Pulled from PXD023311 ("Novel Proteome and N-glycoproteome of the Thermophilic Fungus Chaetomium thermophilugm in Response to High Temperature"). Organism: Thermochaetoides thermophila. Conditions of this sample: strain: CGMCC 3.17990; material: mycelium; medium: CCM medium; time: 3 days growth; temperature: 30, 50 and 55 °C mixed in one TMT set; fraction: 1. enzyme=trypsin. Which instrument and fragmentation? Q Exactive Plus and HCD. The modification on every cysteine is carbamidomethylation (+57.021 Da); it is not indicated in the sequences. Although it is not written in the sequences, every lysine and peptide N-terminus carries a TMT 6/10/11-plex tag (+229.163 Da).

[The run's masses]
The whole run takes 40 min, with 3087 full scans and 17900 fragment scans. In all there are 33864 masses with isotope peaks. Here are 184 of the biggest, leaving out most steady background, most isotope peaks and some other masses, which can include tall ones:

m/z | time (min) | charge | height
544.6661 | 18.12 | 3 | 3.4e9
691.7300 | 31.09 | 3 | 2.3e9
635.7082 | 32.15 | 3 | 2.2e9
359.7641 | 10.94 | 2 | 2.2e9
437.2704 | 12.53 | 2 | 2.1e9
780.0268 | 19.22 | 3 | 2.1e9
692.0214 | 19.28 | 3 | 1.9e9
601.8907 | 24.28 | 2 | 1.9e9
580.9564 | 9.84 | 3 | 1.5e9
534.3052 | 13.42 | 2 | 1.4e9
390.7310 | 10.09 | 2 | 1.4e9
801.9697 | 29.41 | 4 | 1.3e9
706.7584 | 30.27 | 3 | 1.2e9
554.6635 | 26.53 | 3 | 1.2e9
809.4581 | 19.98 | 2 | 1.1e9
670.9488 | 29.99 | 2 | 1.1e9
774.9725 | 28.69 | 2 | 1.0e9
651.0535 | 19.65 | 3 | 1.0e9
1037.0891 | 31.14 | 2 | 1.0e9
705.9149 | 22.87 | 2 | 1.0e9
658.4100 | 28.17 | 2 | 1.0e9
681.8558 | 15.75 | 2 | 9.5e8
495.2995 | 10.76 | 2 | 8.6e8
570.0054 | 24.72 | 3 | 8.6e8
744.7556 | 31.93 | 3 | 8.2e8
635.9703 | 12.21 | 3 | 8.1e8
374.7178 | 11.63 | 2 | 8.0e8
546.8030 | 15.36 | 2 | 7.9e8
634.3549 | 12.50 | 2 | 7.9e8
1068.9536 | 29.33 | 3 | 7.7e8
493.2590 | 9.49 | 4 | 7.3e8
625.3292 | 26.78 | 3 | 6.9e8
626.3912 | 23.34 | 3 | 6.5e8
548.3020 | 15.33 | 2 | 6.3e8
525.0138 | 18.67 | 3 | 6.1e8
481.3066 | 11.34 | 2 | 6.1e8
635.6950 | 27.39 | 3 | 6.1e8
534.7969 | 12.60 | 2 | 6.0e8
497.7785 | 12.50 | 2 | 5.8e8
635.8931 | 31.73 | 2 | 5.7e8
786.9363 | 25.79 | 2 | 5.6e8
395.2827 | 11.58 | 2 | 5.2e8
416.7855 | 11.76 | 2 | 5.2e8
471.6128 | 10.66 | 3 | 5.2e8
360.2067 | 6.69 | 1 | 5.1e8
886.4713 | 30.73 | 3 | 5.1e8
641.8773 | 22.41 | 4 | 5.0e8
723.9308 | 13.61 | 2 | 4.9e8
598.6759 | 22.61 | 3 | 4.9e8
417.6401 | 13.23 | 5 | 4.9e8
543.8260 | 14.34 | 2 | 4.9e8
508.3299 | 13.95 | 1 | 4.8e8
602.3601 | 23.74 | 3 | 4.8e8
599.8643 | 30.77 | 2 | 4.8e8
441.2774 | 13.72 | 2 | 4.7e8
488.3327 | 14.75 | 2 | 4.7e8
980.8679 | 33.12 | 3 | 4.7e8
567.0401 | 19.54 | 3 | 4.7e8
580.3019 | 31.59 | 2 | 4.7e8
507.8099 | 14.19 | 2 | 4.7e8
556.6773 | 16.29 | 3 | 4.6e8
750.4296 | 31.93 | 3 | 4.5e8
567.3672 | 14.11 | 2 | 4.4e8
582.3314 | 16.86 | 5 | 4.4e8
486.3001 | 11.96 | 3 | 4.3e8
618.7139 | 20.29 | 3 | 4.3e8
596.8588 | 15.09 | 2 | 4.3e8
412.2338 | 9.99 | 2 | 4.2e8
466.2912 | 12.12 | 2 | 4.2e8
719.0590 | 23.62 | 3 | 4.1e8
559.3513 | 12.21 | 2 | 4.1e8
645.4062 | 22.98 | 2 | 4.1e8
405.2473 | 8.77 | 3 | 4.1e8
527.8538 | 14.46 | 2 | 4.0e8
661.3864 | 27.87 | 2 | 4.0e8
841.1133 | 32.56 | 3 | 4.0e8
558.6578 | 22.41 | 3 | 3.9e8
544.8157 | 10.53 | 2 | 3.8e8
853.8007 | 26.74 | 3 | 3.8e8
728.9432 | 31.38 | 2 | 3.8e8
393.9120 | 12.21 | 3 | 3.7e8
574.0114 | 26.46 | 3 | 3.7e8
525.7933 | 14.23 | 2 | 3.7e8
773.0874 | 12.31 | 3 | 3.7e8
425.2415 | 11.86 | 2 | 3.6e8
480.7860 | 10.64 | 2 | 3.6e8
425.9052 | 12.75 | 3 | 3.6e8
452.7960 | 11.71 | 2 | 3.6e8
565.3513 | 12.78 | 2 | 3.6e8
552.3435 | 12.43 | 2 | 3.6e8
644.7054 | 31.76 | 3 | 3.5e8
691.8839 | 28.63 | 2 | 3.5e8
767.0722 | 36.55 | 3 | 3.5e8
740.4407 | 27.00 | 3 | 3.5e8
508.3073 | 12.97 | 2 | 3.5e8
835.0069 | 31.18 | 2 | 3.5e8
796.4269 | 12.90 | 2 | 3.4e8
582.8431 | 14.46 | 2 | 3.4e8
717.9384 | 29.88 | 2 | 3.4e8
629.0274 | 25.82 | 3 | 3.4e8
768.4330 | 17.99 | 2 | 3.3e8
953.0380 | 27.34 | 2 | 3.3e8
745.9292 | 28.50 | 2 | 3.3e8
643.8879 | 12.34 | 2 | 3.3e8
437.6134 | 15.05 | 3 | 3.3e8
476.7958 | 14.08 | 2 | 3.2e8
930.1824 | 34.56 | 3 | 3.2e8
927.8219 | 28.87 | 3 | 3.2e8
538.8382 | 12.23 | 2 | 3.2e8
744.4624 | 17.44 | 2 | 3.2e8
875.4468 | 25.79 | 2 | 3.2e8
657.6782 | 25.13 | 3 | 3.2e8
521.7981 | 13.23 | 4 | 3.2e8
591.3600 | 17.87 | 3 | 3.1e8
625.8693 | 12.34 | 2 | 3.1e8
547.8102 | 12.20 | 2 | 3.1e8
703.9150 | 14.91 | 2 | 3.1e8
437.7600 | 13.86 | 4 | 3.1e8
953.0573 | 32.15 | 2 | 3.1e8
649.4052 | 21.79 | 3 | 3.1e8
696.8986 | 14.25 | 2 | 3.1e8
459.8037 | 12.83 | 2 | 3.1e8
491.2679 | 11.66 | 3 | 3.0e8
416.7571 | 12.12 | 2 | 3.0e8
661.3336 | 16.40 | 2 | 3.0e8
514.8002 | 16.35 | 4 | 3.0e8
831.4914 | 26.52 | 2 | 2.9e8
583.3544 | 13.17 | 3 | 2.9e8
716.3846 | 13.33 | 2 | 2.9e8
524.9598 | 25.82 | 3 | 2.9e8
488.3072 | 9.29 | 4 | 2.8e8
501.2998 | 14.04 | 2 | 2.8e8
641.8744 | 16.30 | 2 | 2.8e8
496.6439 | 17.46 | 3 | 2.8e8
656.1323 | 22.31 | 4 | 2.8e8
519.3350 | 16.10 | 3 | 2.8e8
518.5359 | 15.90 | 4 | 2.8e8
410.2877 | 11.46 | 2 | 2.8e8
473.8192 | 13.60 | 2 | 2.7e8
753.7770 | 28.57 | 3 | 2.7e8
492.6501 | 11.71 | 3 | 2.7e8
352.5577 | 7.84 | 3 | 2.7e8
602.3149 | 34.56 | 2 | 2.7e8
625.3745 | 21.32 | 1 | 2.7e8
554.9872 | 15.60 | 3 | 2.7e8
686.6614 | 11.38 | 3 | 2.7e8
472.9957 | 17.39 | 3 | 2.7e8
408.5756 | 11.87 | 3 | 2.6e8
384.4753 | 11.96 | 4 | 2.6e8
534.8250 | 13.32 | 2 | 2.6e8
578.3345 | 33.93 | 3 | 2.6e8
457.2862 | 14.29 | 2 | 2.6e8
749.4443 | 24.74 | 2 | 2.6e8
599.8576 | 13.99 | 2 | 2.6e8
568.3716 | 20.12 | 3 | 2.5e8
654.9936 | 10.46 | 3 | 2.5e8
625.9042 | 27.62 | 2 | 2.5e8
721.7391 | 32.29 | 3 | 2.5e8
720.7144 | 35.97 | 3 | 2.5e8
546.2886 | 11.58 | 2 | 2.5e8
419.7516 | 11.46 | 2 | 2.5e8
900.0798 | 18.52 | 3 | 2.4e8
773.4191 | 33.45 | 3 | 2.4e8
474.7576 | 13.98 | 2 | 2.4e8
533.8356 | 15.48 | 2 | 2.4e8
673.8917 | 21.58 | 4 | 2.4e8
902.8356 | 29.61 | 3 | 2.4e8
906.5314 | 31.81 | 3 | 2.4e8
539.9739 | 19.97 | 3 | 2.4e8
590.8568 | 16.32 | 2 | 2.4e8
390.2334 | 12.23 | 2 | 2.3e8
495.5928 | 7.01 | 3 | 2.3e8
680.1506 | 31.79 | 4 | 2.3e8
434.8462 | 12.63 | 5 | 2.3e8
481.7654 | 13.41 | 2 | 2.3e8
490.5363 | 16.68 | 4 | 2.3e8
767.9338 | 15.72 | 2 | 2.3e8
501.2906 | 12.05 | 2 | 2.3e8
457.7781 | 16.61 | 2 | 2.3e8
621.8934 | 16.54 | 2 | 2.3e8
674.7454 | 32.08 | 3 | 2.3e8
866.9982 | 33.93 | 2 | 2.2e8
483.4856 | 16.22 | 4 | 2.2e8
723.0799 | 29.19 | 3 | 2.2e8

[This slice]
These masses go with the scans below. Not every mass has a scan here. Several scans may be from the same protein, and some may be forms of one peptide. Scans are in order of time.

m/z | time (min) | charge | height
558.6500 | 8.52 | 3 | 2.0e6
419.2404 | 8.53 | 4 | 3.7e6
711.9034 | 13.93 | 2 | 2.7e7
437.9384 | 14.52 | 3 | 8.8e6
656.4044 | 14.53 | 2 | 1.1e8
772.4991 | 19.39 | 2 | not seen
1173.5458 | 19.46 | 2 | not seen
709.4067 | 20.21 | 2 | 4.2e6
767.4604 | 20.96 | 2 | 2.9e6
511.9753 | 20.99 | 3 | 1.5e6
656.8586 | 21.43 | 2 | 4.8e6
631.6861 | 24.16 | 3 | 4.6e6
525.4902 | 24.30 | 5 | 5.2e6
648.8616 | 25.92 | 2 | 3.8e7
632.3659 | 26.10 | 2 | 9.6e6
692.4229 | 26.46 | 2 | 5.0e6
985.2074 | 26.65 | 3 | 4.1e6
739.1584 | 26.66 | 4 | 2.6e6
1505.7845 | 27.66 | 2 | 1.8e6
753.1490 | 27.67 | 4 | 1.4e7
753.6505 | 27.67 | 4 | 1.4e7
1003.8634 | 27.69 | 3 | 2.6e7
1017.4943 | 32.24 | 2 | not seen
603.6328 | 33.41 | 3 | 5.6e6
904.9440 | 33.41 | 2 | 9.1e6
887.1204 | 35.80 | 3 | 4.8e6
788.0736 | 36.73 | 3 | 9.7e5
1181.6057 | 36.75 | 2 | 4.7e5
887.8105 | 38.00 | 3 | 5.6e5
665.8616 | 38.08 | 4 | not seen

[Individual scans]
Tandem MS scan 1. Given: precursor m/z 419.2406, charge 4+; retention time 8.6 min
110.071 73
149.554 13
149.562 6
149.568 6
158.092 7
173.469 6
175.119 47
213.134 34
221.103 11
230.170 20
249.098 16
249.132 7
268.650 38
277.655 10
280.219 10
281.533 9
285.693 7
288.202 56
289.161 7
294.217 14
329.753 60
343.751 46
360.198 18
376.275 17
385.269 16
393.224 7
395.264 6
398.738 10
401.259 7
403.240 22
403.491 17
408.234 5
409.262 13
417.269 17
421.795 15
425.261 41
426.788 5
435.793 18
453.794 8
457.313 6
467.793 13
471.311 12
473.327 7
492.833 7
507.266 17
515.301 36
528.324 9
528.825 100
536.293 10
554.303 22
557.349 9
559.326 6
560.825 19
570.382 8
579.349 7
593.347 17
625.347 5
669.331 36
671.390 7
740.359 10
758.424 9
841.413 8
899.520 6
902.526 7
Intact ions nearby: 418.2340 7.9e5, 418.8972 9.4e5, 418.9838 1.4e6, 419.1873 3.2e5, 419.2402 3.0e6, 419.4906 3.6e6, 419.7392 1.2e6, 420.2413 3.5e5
Interpretation: KVM(+15.99)TADEHLR
Probability correct: 99%
Source protein: Fe2OG dioxygenase domain-containing protein (CTHT_0064990, G0SG45, Chaetomium thermophilum)
Annotated peaks: 175.119 y1, 288.202 y2, 425.261 y3, 213.134 y3²⁺, 554.303 y4, 277.655 y4²⁺, 669.331 y5, 841.413 y7, 294.217 b1²⁺, 343.751 b2²⁺, 417.269 b3²⁺, 467.793 b4²⁺, 560.825 b6²⁺, 625.347 b7²⁺, 158.092 y1-NH3, 408.234 y3-NH3, 536.293 y4-H2O, 268.650 y4-H2O²⁺, 403.240 precursor-CH4SO⁴⁺, 110.071 imm. H, 230.170 cleaved tag, 403.491 precursor-CH4SO⁴⁺ M+1

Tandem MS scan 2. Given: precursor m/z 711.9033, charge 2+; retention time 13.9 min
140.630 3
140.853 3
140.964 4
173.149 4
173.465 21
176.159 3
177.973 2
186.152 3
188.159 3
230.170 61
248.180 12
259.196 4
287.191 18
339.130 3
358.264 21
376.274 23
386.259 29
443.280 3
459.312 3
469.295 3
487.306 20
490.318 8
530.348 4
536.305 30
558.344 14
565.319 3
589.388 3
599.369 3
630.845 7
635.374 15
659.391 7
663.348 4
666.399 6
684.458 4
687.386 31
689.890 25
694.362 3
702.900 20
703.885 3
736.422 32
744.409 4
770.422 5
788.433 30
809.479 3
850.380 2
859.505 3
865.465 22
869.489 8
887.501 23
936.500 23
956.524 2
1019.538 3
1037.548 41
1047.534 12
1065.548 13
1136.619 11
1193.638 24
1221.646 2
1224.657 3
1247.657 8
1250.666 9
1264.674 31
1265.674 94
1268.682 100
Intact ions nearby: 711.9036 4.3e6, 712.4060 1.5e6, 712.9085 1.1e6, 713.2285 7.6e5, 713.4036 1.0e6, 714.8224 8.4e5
Interpretation: GVTAETVCK
Probability correct: 99%
Source protein: Secretory phospholipase A2 (CTHT_0010400, G0S0L1, Chaetomium thermophilum)
Annotated peaks: 376.274 y1, 536.305 y2, 635.374 y3, 736.422 y4, 865.465 y5, 936.500 y6, 1037.548 y7, 1136.619 y8, 287.191 b1, 386.259 b2, 487.306 b3, 558.344 b4, 687.386 b5, 788.433 b6, 887.501 b7, 1047.534 b8, 1019.538 y7-H2O, 469.295 b3-H2O, 770.422 b6-H2O, 869.489 b7-H2O, 259.196 a1, 358.264 a2, 459.312 a3, 530.348 a4, 659.391 a5, 859.505 a7, 702.900 precursor-H2O²⁺, 230.170 cleaved tag

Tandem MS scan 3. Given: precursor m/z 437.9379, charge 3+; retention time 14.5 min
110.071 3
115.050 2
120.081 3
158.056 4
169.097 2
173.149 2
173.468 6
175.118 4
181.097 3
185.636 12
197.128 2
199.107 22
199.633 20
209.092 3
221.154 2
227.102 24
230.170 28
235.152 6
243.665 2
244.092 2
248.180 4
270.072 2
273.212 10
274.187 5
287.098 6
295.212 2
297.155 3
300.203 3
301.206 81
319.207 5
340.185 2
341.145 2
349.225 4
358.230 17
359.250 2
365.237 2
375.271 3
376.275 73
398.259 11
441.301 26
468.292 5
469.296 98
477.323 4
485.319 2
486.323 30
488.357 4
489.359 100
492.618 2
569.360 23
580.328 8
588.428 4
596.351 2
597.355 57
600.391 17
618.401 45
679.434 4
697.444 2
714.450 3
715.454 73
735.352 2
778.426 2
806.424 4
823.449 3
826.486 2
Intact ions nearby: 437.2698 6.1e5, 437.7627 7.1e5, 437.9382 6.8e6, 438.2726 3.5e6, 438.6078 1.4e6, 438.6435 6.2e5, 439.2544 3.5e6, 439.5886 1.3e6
Interpretation: APAQPELK
Probability correct: 99%
Source protein: Small nuclear ribonucleoprotein G (CTHT_0074540, G0SI53, Chaetomium thermophilum)
Annotated peaks: 376.275 y1, 489.359 y2, 618.401 y3, 715.454 y4, 358.230 y4²⁺, 301.206 b1, 398.259 b2, 469.296 b3, 597.355 b4, 823.449 b6, 359.250 y1-NH3, 600.391 y3-H2O, 697.444 y4-H2O, 349.225 y4-H2O²⁺, 826.486 y5-NH3, 580.328 b4-NH3, 806.424 b6-NH3, 273.212 a1, 441.301 a3, 569.360 a4, 169.097 int. PA, 199.107 int. PE-CO, 209.092 int. PE-H2O, 227.102 int. PE, 297.155 int. PAQ, 340.185 int. PEL, 230.170 cleaved tag

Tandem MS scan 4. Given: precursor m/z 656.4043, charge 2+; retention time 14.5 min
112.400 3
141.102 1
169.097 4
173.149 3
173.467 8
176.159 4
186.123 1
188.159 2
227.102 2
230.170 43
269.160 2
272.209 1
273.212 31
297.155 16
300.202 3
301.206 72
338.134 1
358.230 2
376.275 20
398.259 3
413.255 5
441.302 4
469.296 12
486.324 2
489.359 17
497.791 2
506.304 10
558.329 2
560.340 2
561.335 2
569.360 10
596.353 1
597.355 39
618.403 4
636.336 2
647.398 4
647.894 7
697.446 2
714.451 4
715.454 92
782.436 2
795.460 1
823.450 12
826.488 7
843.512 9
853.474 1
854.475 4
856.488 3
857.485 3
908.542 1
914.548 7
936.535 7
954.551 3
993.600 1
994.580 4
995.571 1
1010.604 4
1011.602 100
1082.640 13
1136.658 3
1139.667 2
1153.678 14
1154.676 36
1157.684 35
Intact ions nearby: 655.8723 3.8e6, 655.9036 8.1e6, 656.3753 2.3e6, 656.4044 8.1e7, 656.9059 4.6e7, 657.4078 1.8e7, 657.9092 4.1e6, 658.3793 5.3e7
Same neutral mass as scan 3, at another charge and at about the same time. Shared peaks include that scan's b3, b4, b6, y1, y2, y3, y4 and y4²⁺.
Interpretation: APAQPELK
Probability correct: 99%
Source protein: Small nuclear ribonucleoprotein G (CTHT_0074540, G0SI53, Chaetomium thermophilum)
Annotated peaks: 376.275 y1, 489.359 y2, 618.403 y3, 715.454 y4, 358.230 y4²⁺, 843.512 y5, 914.548 y6, 1011.602 y7, 506.304 y7²⁺, 301.206 b1, 398.259 b2, 469.296 b3, 597.355 b4, 823.450 b6, 936.535 b7, 697.446 y4-H2O, 826.488 y5-NH3, 413.255 y5-H2O²⁺, 993.600 y7-H2O, 994.580 y7-NH3, 497.791 y7-NH3²⁺, 273.212 a1, 441.302 a3, 569.360 a4, 795.460 a6, 908.542 a7, 647.398 precursor-H2O²⁺, 647.894 precursor-NH3²⁺, 141.102 int. PA-CO, 169.097 int. PA, 227.102 int. PE, 297.155 int. PAQ, 636.336 int. PAQPEL, 230.170 cleaved tag

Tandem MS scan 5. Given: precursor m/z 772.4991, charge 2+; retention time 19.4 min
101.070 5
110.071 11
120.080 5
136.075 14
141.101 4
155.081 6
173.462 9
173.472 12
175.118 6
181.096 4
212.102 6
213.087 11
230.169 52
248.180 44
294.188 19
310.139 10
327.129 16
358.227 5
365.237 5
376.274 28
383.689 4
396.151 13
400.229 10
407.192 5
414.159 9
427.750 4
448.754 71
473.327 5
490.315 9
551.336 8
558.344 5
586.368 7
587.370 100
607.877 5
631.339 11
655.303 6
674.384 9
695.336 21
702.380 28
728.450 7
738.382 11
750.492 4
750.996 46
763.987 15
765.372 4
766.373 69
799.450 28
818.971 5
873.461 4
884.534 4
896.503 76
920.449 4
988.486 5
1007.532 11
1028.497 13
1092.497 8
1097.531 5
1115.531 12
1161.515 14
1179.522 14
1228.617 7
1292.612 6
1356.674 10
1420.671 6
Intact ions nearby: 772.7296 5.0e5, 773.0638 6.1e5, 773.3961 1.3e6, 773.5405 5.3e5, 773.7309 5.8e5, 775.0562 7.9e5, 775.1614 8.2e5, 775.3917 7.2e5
Interpretation: none found

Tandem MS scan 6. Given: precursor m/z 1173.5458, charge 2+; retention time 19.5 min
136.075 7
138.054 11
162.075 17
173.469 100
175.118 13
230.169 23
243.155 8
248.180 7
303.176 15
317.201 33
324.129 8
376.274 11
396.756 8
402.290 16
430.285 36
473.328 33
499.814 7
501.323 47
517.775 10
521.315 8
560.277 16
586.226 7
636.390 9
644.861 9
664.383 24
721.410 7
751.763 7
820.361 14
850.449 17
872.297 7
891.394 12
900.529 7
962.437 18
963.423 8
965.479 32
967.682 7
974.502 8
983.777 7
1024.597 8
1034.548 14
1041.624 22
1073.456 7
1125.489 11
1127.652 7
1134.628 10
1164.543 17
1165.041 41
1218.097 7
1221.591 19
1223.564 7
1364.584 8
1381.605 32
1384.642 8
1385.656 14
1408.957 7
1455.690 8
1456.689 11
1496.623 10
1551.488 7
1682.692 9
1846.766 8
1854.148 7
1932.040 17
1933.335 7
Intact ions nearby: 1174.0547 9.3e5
Interpretation: SLAYGEDQQYAAMEQEQR
Probability correct: 99%
Source protein: Mitochondrial import receptor subunit tom22 (CTHT_0026640, G0S6L5, Chaetomium thermophilum)
Annotated peaks: 175.118 y1, 303.176 y2, 560.277 y4, 820.361 y6, 891.394 y7, 962.437 y8, 1125.489 y9, 1381.605 y11, 1496.623 y12, 1682.692 y14, 317.201 b1, 430.285 b2, 501.323 b3, 664.383 b4, 721.410 b5, 850.449 b6, 965.479 b7, 1221.591 b9, 1384.642 b10, 1455.690 b11, 1364.584 y11-NH3, 402.290 a2, 473.328 a3, 636.390 a4, 1164.543 precursor-H2O²⁺, 1165.041 precursor-NH3²⁺, 136.075 imm. Y, 230.169 cleaved tag, 1456.689 b11 M+1

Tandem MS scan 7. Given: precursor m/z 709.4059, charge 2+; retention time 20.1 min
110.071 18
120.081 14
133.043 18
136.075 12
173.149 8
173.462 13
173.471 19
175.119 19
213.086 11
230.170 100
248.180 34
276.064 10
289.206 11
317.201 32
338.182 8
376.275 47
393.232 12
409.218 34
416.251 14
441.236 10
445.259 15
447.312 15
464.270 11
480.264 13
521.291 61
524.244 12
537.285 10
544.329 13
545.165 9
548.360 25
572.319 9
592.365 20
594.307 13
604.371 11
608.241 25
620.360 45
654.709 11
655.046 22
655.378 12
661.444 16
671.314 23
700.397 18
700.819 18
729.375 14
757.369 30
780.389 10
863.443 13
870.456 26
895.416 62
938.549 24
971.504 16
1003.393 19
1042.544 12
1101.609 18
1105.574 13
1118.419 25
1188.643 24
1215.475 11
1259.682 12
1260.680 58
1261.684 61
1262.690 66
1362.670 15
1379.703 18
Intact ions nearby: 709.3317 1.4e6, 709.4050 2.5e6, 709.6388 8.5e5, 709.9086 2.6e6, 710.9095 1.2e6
Interpretation: SYGGYLTAK
Probability correct: 99%
Source protein: Probable dipeptidyl-aminopeptidase B (CTHT_0021920, G0S3Y9, Chaetomium thermophilum)
Annotated peaks: 376.275 y1, 447.312 y2, 548.360 y3, 661.444 y4, 938.549 y7, 1101.609 y8, 317.201 b1, 480.264 b2, 537.285 b3, 594.307 b4, 757.369 b5, 870.456 b6, 971.504 b7, 1042.544 b8, 289.206 a1, 729.375 a5, 700.397 precursor-H2O²⁺, 136.075 imm. Y, 230.170 cleaved tag

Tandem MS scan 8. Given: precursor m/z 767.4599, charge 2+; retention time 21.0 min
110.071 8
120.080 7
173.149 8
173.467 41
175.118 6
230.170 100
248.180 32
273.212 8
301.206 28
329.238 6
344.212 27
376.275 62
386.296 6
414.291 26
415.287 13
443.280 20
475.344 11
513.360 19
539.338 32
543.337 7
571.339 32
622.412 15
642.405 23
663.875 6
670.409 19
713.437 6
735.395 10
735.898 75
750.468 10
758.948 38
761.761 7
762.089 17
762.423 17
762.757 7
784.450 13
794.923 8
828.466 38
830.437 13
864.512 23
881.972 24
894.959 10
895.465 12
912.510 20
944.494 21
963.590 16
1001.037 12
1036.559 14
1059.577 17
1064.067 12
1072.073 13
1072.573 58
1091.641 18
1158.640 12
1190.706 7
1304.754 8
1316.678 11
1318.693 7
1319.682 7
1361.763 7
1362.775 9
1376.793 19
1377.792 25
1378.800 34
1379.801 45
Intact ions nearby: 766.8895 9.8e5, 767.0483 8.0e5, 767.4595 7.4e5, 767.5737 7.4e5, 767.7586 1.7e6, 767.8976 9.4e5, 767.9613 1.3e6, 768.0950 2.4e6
Interpretation: NVQVNQFVK
Probability correct: 99%
Source protein: laccase (CTHT_0020300, G0S3A5, Chaetomium thermophilum)
Annotated peaks: 376.275 y1, 475.344 y2, 622.412 y3, 750.468 y4, 864.512 y5, 1091.641 y7, 1190.706 y8, 344.212 b1, 443.280 b2, 571.339 b3, 670.409 b4, 784.450 b5, 912.510 b6, 1059.577 b7, 1158.640 b8, 415.287 a2, 758.948 precursor-NH3²⁺, 120.080 imm. F, 230.170 cleaved tag

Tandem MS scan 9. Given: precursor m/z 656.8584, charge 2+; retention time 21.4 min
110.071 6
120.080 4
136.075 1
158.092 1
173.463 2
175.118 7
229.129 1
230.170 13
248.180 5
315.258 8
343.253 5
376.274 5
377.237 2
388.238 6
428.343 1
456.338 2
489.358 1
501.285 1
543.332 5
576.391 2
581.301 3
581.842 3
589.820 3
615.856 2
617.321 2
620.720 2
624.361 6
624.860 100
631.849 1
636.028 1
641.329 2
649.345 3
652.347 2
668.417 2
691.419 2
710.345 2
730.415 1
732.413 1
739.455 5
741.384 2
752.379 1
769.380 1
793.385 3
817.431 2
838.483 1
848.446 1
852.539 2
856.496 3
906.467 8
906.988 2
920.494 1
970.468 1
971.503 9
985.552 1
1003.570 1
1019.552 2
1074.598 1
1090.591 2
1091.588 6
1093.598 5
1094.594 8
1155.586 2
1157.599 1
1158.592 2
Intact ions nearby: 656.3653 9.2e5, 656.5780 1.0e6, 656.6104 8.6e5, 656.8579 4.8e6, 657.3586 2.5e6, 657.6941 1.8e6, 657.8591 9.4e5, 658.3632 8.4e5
Interpretation: ILM(+15.99)ESTFAR
Probability correct: 90%
Source protein: cAMP-dependent protein kinase regulatory subunit (CTHT_0052350, G0SDM9, Chaetomium thermophilum)
Annotated peaks: 175.118 y1, 581.301 y5, 710.345 y6, 970.468 y8, 343.253 b1, 456.338 b2, 732.413 b4, 920.494 b6, 158.092 y1-NH3, 229.129 y2-NH3, 793.385 y7-CH4SO, 906.467 y8-CH4SO, 668.417 b4-CH4SO, 856.496 b6-CH4SO, 1003.570 b7-CH4SO, 1074.598 b8-CH4SO, 315.258 a1, 428.343 a2, 624.860 precursor-CH4SO²⁺, 120.080 imm. F, 230.170 cleaved tag

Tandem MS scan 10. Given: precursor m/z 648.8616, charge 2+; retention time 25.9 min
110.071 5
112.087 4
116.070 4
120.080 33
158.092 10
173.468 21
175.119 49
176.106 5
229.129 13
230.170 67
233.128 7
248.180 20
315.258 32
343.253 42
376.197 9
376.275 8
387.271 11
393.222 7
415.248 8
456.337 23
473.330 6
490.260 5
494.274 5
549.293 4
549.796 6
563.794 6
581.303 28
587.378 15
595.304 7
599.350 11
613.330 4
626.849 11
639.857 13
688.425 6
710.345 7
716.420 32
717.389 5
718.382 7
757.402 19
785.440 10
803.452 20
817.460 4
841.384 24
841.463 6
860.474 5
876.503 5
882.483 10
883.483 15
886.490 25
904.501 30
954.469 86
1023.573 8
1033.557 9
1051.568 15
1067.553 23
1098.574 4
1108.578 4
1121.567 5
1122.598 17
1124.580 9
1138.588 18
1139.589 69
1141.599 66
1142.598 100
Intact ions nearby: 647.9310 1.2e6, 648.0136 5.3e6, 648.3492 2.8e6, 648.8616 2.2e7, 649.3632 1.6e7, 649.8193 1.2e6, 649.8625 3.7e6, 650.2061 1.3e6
Relative to scan 9, the neutral mass is about 15.99 Da lighter. Shared peaks include scan 9's b1, b2, y1, y5 and y6. Moved by the same mass: that scan's b4 to 716.420, b6 to 904.501, y8 to 954.469.
Interpretation: ILMESTFAR
Probability correct: 99%
Source protein: cAMP-dependent protein kinase regulatory subunit (CTHT_0052350, G0SDM9, Chaetomium thermophilum)
Annotated peaks: 175.119 y1, 393.222 y3, 494.274 y4, 581.303 y5, 710.345 y6, 841.384 y7, 954.469 y8, 343.253 b1, 456.337 b2, 587.378 b3, 716.420 b4, 803.452 b5, 904.501 b6, 1051.568 b7, 1122.598 b8, 158.092 y1-NH3, 229.129 y2-NH3, 376.197 y3-NH3, 785.440 b5-H2O, 886.490 b6-H2O, 1033.557 b7-H2O, 315.258 a1, 688.425 a4, 876.503 a6, 1023.573 a7, 639.857 precursor-H2O²⁺, 112.087 imm. R-NH3, 120.080 imm. F, 230.170 cleaved tag

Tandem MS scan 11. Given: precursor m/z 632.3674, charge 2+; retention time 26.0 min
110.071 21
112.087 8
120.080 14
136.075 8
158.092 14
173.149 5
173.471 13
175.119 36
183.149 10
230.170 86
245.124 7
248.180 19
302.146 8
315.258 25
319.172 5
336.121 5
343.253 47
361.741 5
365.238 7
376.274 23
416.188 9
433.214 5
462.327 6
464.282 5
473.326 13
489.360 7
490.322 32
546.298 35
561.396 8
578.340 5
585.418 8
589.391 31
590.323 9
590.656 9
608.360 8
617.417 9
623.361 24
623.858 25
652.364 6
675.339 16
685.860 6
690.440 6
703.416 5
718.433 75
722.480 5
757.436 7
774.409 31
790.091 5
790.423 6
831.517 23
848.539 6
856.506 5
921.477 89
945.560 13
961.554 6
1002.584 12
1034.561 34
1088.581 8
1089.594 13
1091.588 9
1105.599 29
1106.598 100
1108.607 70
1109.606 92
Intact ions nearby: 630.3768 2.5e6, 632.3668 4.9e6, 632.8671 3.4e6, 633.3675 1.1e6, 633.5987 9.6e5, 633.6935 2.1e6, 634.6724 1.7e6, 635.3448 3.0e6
Interpretation: LFVELNGSR
Probability correct: 99%
Source protein: Small nuclear ribonucleoprotein G (CTHT_0074540, G0SI53, Chaetomium thermophilum)
Annotated peaks: 175.119 y1, 319.172 y3, 433.214 y4, 546.298 y5, 675.339 y6, 774.409 y7, 921.477 y8, 343.253 b1, 490.322 b2, 589.391 b3, 718.433 b4, 831.517 b5, 945.560 b6, 1002.584 b7, 158.092 y1-NH3, 245.124 y2-NH3, 302.146 y3-NH3, 416.188 y4-NH3, 315.258 a1, 462.327 a2, 561.396 a3, 690.440 a4, 623.361 precursor-H2O²⁺, 623.858 precursor-NH3²⁺, 112.087 imm. R-NH3, 120.080 imm. F, 230.170 cleaved tag

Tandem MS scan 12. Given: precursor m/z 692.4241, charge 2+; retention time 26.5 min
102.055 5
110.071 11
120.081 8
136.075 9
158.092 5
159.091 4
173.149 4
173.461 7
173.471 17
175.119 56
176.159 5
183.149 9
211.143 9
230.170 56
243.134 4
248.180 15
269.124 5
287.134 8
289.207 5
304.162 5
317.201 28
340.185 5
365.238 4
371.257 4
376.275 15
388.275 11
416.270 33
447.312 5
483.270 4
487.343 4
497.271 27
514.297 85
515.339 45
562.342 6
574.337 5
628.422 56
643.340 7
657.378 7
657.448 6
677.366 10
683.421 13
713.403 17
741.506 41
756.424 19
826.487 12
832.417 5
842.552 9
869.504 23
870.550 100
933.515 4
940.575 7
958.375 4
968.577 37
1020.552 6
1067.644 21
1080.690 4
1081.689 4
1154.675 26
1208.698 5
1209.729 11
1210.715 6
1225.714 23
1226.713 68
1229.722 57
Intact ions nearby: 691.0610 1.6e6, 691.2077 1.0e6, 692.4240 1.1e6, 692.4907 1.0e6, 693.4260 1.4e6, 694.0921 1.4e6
Interpretation: SVVILEPLER
Probability correct: 99%
Source protein: Small nuclear ribonucleoprotein G (CTHT_0074540, G0SI53, Chaetomium thermophilum)
Annotated peaks: 175.119 y1, 304.162 y2, 514.297 y4, 643.340 y5, 756.424 y6, 869.504 y7, 968.577 y8, 1067.644 y9, 317.201 b1, 416.270 b2, 515.339 b3, 628.422 b4, 741.506 b5, 870.550 b6, 1080.690 b8, 1209.729 b9, 158.092 y1-NH3, 287.134 y2-NH3, 497.271 y4-NH3, 289.207 a1, 388.275 a2, 487.343 a3, 842.552 a6, 683.421 precursor-H2O²⁺, 183.149 int. PL-CO, 211.143 int. PL, 243.134 int. LE, 340.185 int. LEP, 102.055 imm. E, 230.170 cleaved tag, 1081.689 b8 M+1

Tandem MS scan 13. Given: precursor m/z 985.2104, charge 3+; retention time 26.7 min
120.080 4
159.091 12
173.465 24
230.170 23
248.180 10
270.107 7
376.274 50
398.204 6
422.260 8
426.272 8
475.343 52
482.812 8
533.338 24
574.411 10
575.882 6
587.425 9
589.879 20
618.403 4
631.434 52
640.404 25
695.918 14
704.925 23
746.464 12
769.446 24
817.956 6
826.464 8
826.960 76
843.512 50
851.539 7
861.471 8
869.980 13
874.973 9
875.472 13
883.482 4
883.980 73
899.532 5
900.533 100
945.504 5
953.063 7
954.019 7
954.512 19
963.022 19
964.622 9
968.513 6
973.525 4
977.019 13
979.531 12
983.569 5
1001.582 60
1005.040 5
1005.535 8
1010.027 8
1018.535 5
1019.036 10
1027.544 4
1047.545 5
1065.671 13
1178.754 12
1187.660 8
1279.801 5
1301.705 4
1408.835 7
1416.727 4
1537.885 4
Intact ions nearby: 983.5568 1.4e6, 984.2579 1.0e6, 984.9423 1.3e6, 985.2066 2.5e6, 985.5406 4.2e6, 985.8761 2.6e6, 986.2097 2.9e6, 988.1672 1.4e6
Interpretation: KYTLTLTEEDNWTGPDGVVK
Probability correct: 99%
Source protein: laccase (CTHT_0020300, G0S3A5, Chaetomium thermophilum)
Annotated peaks: 376.274 y1, 475.343 y2, 574.411 y3, 631.434 y4, 746.464 y5, 843.512 y6, 422.260 y6²⁺, 900.533 y7, 1001.582 y8, 1187.660 y9, 1301.705 y10, 1416.727 y11, 587.425 b1, 851.539 b3, 426.272 b3²⁺, 964.622 b4, 482.812 b4²⁺, 1065.671 b5, 533.338 b5²⁺, 1178.754 b6, 589.879 b6²⁺, 1279.801 b7, 640.404 b7²⁺, 1408.835 b8, 704.925 b8²⁺, 1537.885 b9, 769.446 b9²⁺, 826.960 b10²⁺, 883.980 b11²⁺, 977.019 b12²⁺, 1027.544 b13²⁺, 983.569 y8-H2O, 695.918 b8-H2O²⁺, 817.956 b10-H2O²⁺, 874.973 b11-H2O²⁺, 875.472 b11-NH3²⁺, 968.513 b12-NH3²⁺, 1018.535 b13-H2O²⁺, 1019.036 b13-NH3²⁺, 1047.545 b14-NH3²⁺, 979.531 precursor-NH3³⁺, 270.107 int. GPD, 159.091 imm. W, 230.170 cleaved tag

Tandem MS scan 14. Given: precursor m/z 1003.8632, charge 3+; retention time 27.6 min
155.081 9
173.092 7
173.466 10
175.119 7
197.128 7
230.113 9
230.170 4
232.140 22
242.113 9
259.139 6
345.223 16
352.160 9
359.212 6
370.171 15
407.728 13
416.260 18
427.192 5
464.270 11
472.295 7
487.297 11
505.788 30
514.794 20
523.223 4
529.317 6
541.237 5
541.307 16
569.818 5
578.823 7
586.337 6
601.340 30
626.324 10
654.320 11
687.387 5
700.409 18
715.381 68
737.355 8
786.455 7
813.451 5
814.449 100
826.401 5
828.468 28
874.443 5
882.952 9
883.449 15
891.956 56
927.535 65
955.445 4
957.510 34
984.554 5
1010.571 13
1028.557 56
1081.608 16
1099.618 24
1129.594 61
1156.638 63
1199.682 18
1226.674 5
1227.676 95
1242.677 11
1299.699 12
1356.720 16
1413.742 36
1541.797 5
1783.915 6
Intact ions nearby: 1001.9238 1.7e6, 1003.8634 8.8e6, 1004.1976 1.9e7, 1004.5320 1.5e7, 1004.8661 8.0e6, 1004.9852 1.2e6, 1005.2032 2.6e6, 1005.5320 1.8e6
Interpretation: ELGGEVLTAGAPGSQGGGLTAEQVNAALGR
Probability correct: 99%
Source protein: Mitochondrial import receptor subunit tom22 (CTHT_0026640, G0S6L5, Chaetomium thermophilum)
Annotated peaks: 175.119 y1, 232.140 y2, 345.223 y3, 416.260 y4, 487.297 y5, 601.340 y6, 700.409 y7, 828.468 y8, 957.510 y9, 1129.594 y11, 1242.677 y12, 1299.699 y13, 1356.720 y14, 1413.742 y15, 1541.797 y16, 891.956 y19²⁺, 359.212 b1, 472.295 b2, 529.317 b3, 586.337 b4, 715.381 b5, 814.449 b6, 927.535 b7, 1099.618 b9, 1156.638 b10, 1227.676 b11, 882.952 y19-H2O²⁺, 883.449 y19-NH3²⁺, 1010.571 b8-H2O, 1081.608 b9-H2O, 687.387 a5, 786.455 a6, 1199.682 a11, 155.081 int. PG, 173.092 int. TA, 230.113 int. TAG, 242.113 int. PGS, 370.171 int. PGSQ, 427.192 int. PGSQG, 230.170 cleaved tag

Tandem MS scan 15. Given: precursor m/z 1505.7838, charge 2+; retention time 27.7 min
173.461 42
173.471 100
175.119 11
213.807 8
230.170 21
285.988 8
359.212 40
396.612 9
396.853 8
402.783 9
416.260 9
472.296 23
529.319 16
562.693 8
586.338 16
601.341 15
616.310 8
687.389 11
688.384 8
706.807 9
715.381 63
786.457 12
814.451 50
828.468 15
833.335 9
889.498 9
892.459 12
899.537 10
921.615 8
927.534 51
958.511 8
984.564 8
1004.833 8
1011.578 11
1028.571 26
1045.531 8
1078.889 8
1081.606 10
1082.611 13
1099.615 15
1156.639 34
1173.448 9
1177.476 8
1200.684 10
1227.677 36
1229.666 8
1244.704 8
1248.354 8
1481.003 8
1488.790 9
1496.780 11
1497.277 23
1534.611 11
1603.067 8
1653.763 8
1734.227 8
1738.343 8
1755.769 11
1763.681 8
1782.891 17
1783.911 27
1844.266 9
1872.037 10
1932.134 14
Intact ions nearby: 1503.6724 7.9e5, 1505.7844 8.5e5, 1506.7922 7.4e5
Against scan 14, the neutral mass is about 0.99 Da heavier. Recurring here: that scan's b7, b9, b10, b11, y1, y4, y6 and y8.
Interpretation: ELGGEVLTAGAPGSQ(+0.98)GGGLTAEQVNAALGR
Probability correct: 65%
Also possible: ELGGEVLTAGAPGSQGGGLTAEQVNAALGR isolated at M+1 20%
Source protein: Mitochondrial import receptor subunit tom22 (CTHT_0026640, G0S6L5, Chaetomium thermophilum)
Annotated peaks, taking the likeliest candidate: 175.119 y1, 416.260 y4, 601.341 y6, 828.468 y8, 359.212 b1, 472.296 b2, 529.319 b3, 586.338 b4, 715.381 b5, 814.451 b6, 927.534 b7, 1099.615 b9, 1156.639 b10, 1227.677 b11, 1081.606 b9-H2O, 687.389 a5, 786.457 a6, 899.537 a7, 1496.780 precursor-H2O²⁺, 1497.277 precursor-NH3²⁺, 230.170 cleaved tag, 1082.611 b9-H2O M+1

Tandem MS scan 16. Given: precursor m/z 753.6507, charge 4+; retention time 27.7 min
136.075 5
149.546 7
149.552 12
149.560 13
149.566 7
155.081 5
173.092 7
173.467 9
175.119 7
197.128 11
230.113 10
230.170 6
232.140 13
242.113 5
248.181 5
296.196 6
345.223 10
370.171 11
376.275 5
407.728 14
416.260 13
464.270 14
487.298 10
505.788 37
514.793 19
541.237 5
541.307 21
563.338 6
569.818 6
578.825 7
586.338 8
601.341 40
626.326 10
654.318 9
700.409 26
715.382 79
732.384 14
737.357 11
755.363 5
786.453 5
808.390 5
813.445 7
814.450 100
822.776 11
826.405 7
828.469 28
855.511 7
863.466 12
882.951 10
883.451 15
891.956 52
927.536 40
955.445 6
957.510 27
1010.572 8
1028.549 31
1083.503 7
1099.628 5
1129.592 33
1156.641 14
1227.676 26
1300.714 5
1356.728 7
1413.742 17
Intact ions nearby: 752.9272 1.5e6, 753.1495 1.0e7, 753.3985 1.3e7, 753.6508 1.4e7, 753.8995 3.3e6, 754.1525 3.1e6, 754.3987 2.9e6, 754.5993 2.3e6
Interpretation: ELGGEVLTAGAPGSQGGGLTAEQVNAALGR isolated at M+2
Probability correct: 99%
Source protein: Mitochondrial import receptor subunit tom22 (CTHT_0026640, G0S6L5, Chaetomium thermophilum)
Annotated peaks: 175.119 y1, 232.140 y2, 345.223 y3, 416.260 y4, 487.298 y5, 601.341 y6, 700.409 y7, 828.469 y8, 957.510 y9, 1028.549 y10, 1129.592 y11, 1356.728 y14, 1413.742 y15, 891.956 y19²⁺, 586.338 b4, 715.382 b5, 814.450 b6, 927.536 b7, 1099.628 b9, 1156.641 b10, 1227.676 b11, 882.951 y19-H2O²⁺, 883.451 y19-NH3²⁺, 1010.572 b8-H2O, 786.453 a6, 155.081 int. PG, 173.092 int. TA, 230.113 int. TAG, 242.113 int. PGS, 370.171 int. PGSQ, 230.170 cleaved tag

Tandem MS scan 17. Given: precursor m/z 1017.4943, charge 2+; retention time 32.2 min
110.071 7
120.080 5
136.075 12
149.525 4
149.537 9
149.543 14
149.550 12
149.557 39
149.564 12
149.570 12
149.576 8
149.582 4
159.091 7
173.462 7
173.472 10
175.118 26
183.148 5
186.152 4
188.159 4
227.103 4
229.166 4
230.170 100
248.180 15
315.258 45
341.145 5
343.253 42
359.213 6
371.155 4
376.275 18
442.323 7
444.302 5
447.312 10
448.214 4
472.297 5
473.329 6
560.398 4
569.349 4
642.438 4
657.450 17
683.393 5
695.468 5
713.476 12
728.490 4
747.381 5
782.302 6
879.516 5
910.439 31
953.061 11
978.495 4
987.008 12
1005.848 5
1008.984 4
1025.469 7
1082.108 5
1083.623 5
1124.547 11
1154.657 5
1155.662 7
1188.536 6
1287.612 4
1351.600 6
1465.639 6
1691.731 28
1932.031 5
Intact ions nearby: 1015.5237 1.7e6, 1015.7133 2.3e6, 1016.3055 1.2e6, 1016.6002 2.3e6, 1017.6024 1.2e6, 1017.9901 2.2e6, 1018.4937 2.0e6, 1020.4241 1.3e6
Interpretation: IPENYYDYWISADR
Probability correct: 99%
Source protein: Probable dipeptidyl-aminopeptidase B (CTHT_0021920, G0S3Y9, Chaetomium thermophilum)
Annotated peaks: 175.118 y1, 448.214 y4, 747.381 y6, 910.439 y7, 1025.469 y8, 1188.536 y9, 1351.600 y10, 1465.639 y11, 1691.731 y13, 343.253 b1, 569.349 b3, 683.393 b4, 1124.547 b7, 1287.612 b8, 315.258 a1, 1008.984 precursor-NH3²⁺, 341.145 int. PEN, 782.302 int. PENYYD, 136.075 imm. Y, 159.091 imm. W, 230.170 cleaved tag

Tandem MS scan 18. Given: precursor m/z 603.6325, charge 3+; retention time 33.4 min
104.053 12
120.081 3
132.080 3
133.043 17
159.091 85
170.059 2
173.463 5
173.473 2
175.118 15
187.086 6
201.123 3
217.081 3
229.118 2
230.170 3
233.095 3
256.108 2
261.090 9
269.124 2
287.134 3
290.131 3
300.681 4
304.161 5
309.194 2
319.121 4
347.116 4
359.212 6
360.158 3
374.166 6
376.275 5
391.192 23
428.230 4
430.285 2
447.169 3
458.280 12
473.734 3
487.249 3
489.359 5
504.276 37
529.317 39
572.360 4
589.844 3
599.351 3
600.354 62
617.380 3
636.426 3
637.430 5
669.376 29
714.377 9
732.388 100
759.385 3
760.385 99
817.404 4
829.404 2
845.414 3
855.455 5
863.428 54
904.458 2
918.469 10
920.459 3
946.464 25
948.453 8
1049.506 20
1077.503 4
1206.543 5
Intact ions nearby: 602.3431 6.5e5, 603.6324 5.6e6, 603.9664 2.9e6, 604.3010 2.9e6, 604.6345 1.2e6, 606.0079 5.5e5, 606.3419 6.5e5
Interpretation: EVAACWMEVLSER
Probability correct: 99%
Source protein: Microbial-type PARG catalytic domain-containing protein (CTHT_0039700, G0S4C6, Chaetomium thermophilum)
Annotated peaks: 175.118 y1, 304.161 y2, 391.192 y3, 504.276 y4, 732.388 y6, 863.428 y7, 1049.506 y8, 359.212 b1, 458.280 b2, 529.317 b3, 600.354 b4, 760.385 b5, 946.464 b6, 1077.503 b7, 1206.543 b8, 287.134 y2-NH3, 374.166 y3-NH3, 487.249 y4-NH3, 714.377 y6-H2O, 845.414 y7-H2O, 430.285 a2, 572.360 a4, 918.469 a6, 201.123 int. LS, 217.081 int. SE, 229.118 int. EV, 233.095 int. ME-CO, 261.090 int. ME, 319.121 int. CW-CO, 347.116 int. CW, 360.158 int. MEV, 447.169 int. WME, 104.053 imm. M, 133.043 imm. C(cam), 159.091 imm. W, 230.170 cleaved tag

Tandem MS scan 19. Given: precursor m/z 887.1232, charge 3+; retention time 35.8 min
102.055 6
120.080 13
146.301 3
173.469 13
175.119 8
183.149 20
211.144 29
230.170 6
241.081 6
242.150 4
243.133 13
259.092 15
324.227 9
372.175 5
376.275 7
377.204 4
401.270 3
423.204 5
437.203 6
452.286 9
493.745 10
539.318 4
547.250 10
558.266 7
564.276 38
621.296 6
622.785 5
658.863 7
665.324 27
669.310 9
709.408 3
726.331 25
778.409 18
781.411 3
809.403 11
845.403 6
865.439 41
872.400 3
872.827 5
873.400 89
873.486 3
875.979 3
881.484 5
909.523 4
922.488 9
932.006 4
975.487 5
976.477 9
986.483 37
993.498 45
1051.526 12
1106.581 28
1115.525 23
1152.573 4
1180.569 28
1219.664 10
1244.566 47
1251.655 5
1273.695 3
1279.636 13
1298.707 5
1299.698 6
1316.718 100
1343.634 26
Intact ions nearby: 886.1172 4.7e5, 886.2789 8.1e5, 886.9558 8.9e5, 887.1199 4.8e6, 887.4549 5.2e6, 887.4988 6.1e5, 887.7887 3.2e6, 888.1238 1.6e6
Interpretation: M(+15.99)YEGFLEEVPLLQSLTPYER
Probability correct: 99%
Source protein: cAMP-dependent protein kinase regulatory subunit (CTHT_0052350, G0SDM9, Chaetomium thermophilum)
Annotated peaks: 175.119 y1, 564.276 y4, 665.324 y5, 778.409 y6, 865.439 y7, 993.498 y8, 1106.581 y9, 1219.664 y10, 1316.718 y11, 658.863 y11²⁺, 377.204 b1, 669.310 b3, 726.331 b4, 873.400 b5, 986.483 b6, 1115.525 b7, 1244.566 b8, 1343.634 b9, 547.250 y4-NH3, 975.487 y8-H2O, 976.477 y8-NH3, 1298.707 y11-H2O, 1299.698 y11-NH3, 809.403 b5-CH4SO, 922.488 b6-CH4SO, 1051.526 b7-CH4SO, 1180.569 b8-CH4SO, 1279.636 b9-CH4SO, 845.403 a5, 183.149 int. PL-CO, 211.144 int. PL, 241.081 int. EE-H2O, 242.150 int. LQ, 243.133 int. LE, 259.092 int. EE, 324.227 int. PLL, 372.175 int. LEE, 452.286 int. PLLQ, 539.318 int. PLLQS, 102.055 imm. E, 120.080 imm. F, 230.170 cleaved tag

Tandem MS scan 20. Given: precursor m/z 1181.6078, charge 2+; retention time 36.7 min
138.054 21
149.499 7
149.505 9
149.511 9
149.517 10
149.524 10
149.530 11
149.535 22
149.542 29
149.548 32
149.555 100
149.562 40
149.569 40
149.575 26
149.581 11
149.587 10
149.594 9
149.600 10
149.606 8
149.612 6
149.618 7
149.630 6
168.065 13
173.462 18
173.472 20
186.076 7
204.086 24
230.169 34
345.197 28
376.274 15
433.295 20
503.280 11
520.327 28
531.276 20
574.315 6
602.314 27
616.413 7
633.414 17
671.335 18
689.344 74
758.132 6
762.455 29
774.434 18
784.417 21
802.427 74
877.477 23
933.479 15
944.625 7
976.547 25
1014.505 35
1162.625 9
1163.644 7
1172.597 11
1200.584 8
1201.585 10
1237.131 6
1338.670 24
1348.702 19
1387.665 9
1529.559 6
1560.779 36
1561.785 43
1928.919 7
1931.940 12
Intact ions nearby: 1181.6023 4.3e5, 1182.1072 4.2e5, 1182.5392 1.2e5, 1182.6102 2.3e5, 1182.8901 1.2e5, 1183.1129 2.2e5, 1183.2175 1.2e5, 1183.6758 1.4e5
Interpretation: DWASLPDWWVDELSGK
Probability correct: 99%
Source protein: Lariat debranching enzyme C-terminal domain-containing protein (CTHT_0006420, G0RYE6, Chaetomium thermophilum)
Annotated peaks: 376.274 y1, 433.295 y2, 520.327 y3, 633.414 y4, 762.455 y5, 877.477 y6, 976.547 y7, 1162.625 y8, 1348.702 y9, 1560.779 y11, 345.197 b1, 531.276 b2, 602.314 b3, 689.344 b4, 802.427 b5, 1014.505 b7, 1200.584 b8, 671.335 b4-H2O, 784.417 b5-H2O, 503.280 a2, 574.315 a3, 774.434 a5, 1172.597 precursor-H2O²⁺, 230.169 cleaved tag, 1201.585 b8 M+1, 1561.785 y11 M+1

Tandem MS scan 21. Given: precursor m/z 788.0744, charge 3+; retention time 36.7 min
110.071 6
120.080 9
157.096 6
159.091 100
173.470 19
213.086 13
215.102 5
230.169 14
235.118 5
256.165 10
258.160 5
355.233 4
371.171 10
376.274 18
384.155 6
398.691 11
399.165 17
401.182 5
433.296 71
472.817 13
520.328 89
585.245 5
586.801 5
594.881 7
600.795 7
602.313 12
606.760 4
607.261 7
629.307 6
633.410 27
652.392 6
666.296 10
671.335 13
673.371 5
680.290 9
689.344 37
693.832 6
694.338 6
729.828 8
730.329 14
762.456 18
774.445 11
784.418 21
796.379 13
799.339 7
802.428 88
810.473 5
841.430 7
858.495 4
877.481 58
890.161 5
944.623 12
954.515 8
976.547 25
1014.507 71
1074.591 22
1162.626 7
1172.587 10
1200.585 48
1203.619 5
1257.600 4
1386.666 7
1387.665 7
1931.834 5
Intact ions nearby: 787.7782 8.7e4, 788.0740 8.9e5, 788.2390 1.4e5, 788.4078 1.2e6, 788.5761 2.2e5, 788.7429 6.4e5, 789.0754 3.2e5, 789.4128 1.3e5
The same neutral mass as scan 20, in a different charge state and at about the same time. The peaks in common include that scan's y1, y2, y3, y4, y5, y6, y7 and y8.
Interpretation: DWASLPDWWVDELSGK
Probability correct: 99%
Source protein: Lariat debranching enzyme C-terminal domain-containing protein (CTHT_0006420, G0RYE6, Chaetomium thermophilum)
Annotated peaks: 376.274 y1, 433.296 y2, 520.328 y3, 633.410 y4, 762.456 y5, 877.481 y6, 976.547 y7, 1162.626 y8, 602.313 b3, 689.344 b4, 802.428 b5, 1014.507 b7, 1200.585 b8, 1386.666 b9, 671.335 b4-H2O, 784.418 b5-H2O, 1172.587 a8, 213.086 int. PD, 215.102 int. VD, 399.165 int. PDW, 401.182 int. WVD, 585.245 int. PDWW, 799.339 int. PDWWVD, 159.091 imm. W, 230.169 cleaved tag, 1387.665 b9 M+1

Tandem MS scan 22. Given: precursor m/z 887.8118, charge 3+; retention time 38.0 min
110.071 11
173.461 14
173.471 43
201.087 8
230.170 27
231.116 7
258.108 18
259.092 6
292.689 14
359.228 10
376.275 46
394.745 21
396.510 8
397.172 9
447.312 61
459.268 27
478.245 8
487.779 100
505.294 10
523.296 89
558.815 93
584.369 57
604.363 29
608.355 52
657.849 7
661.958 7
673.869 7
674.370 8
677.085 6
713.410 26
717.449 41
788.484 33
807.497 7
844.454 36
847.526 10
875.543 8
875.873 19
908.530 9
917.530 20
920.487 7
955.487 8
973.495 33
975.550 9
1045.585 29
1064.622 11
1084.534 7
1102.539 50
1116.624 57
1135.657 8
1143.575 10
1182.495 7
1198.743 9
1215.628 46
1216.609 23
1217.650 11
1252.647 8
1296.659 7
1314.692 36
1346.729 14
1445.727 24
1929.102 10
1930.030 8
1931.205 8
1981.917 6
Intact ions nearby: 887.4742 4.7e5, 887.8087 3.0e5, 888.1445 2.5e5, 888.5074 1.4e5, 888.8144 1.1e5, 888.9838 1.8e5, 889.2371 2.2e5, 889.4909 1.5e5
Interpretation: AGFVIAEGAAVMVLEEMEHAK isolated at M+1
Probability correct: 99%
Source protein: 3-oxoacyl-[acyl-carrier-protein] synthase (CTHT_0025110, G0S5Q6, Chaetomium thermophilum)
Annotated peaks: 376.275 y1, 447.312 y2, 584.369 y3, 292.689 y3²⁺, 713.410 y4, 844.454 y5, 973.495 y6, 1102.539 y7, 1215.628 y8, 1314.692 y9, 657.849 y9²⁺, 1445.727 y10, 505.294 b3, 604.363 b4, 717.449 b5, 788.484 b6, 917.530 b7, 1045.585 b9, 1116.624 b10, 1346.729 b12, 955.487 y6-H2O, 478.245 y6-H2O²⁺, 1084.534 y7-H2O, 1143.575 y19-NH3²⁺, 201.087 int. AE, 231.116 int. VM, 258.108 int. AEG, 259.092 int. EE, 110.071 imm. H, 230.170 cleaved tag

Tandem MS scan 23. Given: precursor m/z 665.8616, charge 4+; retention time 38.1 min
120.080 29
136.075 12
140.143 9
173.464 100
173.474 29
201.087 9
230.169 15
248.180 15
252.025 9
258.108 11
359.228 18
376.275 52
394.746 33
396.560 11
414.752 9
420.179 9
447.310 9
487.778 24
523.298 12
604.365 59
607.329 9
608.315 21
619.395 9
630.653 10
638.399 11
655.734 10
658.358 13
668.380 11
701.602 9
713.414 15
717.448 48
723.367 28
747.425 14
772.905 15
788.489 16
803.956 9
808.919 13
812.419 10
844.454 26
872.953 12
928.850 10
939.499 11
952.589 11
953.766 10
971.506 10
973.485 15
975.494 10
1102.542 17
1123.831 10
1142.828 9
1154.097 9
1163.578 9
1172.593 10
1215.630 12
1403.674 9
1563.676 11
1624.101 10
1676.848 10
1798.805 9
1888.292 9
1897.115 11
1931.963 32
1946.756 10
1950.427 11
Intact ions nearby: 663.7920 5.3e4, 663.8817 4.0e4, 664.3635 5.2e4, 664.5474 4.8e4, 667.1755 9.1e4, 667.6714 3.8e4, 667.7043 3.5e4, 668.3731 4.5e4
Interpretation: AGFVIAEGAAVMVLEEMEHAK
Probability correct: 99%
Source protein: 3-oxoacyl-[acyl-carrier-protein] synthase (CTHT_0025110, G0S5Q6, Chaetomium thermophilum)
Annotated peaks: 376.275 y1, 447.310 y2, 713.414 y4, 844.454 y5, 973.485 y6, 1102.542 y7, 1215.630 y8, 608.315 y8²⁺, 723.367 y10²⁺, 772.905 y11²⁺, 604.365 b4, 717.448 b5, 788.489 b6, 258.108 int. AEG, 120.080 imm. F, 230.169 cleaved tag

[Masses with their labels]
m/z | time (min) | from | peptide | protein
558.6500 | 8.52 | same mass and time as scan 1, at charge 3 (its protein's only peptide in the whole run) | KVM(+15.99)TADEHLR | Fe2OG dioxygenase domain-containing protein (G0SG45) (rests on one peptide)
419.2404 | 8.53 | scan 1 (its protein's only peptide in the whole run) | KVM(+15.99)TADEHLR | Fe2OG dioxygenase domain-containing protein (G0SG45) (rests on one peptide)
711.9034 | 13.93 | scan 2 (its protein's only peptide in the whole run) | GVTAETVCK | Secretory phospholipase A2 (G0S0L1) (rests on one peptide)
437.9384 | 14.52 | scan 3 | APAQPELK | Small nuclear ribonucleoprotein G (G0SI53)
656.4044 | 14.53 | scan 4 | APAQPELK | Small nuclear ribonucleoprotein G (G0SI53)
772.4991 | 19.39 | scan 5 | no label | -
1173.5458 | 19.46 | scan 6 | SLAYGEDQQYAAMEQEQR | Mitochondrial import receptor subunit tom22 (G0S6L5)
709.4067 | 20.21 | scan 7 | SYGGYLTAK | Probable dipeptidyl-aminopeptidase B (G0S3Y9)
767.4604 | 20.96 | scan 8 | NVQVNQFVK | laccase (G0S3A5)
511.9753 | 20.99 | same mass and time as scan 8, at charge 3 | NVQVNQFVK | laccase (G0S3A5)
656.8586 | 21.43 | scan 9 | ILM(+15.99)ESTFAR | cAMP-dependent protein kinase regulatory subunit (G0SDM9)
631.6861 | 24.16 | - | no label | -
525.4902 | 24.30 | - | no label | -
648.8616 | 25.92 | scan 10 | ILMESTFAR | cAMP-dependent protein kinase regulatory subunit (G0SDM9)
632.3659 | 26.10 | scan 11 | LFVELNGSR | Small nuclear ribonucleoprotein G (G0SI53)
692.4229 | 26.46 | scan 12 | SVVILEPLER | Small nuclear ribonucleoprotein G (G0SI53)
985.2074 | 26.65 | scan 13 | KYTLTLTEEDNWTGPDGVVK | laccase (G0S3A5)
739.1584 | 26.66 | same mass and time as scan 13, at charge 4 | KYTLTLTEEDNWTGPDGVVK | laccase (G0S3A5)
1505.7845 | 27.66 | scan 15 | ELGGEVLTAGAPGSQ(+0.98)GGGLTAEQVNAALGR (uncertain) | Mitochondrial import receptor subunit tom22 (G0S6L5)
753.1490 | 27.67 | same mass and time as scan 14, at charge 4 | ELGGEVLTAGAPGSQGGGLTAEQVNAALGR | Mitochondrial import receptor subunit tom22 (G0S6L5)
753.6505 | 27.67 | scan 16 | ELGGEVLTAGAPGSQGGGLTAEQVNAALGR isolated at M+2 | Mitochondrial import receptor subunit tom22 (G0S6L5)
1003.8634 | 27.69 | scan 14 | ELGGEVLTAGAPGSQGGGLTAEQVNAALGR | Mitochondrial import receptor subunit tom22 (G0S6L5)
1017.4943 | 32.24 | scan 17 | IPENYYDYWISADR | Probable dipeptidyl-aminopeptidase B (G0S3Y9)
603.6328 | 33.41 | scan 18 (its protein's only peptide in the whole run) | EVAACWMEVLSER | Microbial-type PARG catalytic domain-containing protein (G0S4C6) (rests on one peptide)
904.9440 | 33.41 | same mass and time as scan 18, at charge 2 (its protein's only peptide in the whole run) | EVAACWMEVLSER | Microbial-type PARG catalytic domain-containing protein (G0S4C6) (rests on one peptide)
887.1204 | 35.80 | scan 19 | M(+15.99)YEGFLEEVPLLQSLTPYER | cAMP-dependent protein kinase regulatory subunit (G0SDM9)
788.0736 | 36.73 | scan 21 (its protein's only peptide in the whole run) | DWASLPDWWVDELSGK | Lariat debranching enzyme C-terminal domain-containing protein (G0RYE6) (rests on one peptide)
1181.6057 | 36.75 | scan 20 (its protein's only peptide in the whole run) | DWASLPDWWVDELSGK | Lariat debranching enzyme C-terminal domain-containing protein (G0RYE6) (rests on one peptide)
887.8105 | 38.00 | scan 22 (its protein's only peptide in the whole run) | AGFVIAEGAAVMVLEEMEHAK isolated at M+1 | 3-oxoacyl-[acyl-carrier-protein] synthase (G0S5Q6) (rests on one peptide)
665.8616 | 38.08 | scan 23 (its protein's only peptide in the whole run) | AGFVIAEGAAVMVLEEMEHAK | 3-oxoacyl-[acyl-carrier-protein] synthase (G0S5Q6) (rests on one peptide)

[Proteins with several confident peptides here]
- Scans 3, 4, 11 and 12: 3 peptides of Small nuclear ribonucleoprotein G (CTHT_0074540, G0SI53, Chaetomium thermophilum). These scans cover residues 2-9, 16-24 and 65-74 of its 82 residues.
- Scans 6, 14, 15 and 16: 2 peptides of Mitochondrial import receptor subunit tom22 (CTHT_0026640, G0S6L5, Chaetomium thermophilum). These scans cover residues 102-119 and 122-151 of its 158 residues.
- Scans 7 and 17: 2 peptides of Probable dipeptidyl-aminopeptidase B (CTHT_0021920, G0S3Y9, Chaetomium thermophilum). These scans cover residues 93-106 and 637-645 of its 796 residues.
- Scans 8 and 13: 2 peptides of laccase (CTHT_0020300, G0S3A5, Chaetomium thermophilum). These scans cover residues 70-89 and 380-388 of its 607 residues.
- Scans 9, 10 and 19: 2 peptides of cAMP-dependent protein kinase regulatory subunit (CTHT_0052350, G0SDM9, Chaetomium thermophilum). These scans cover residues 243-251 and 254-273 of its 392 residues.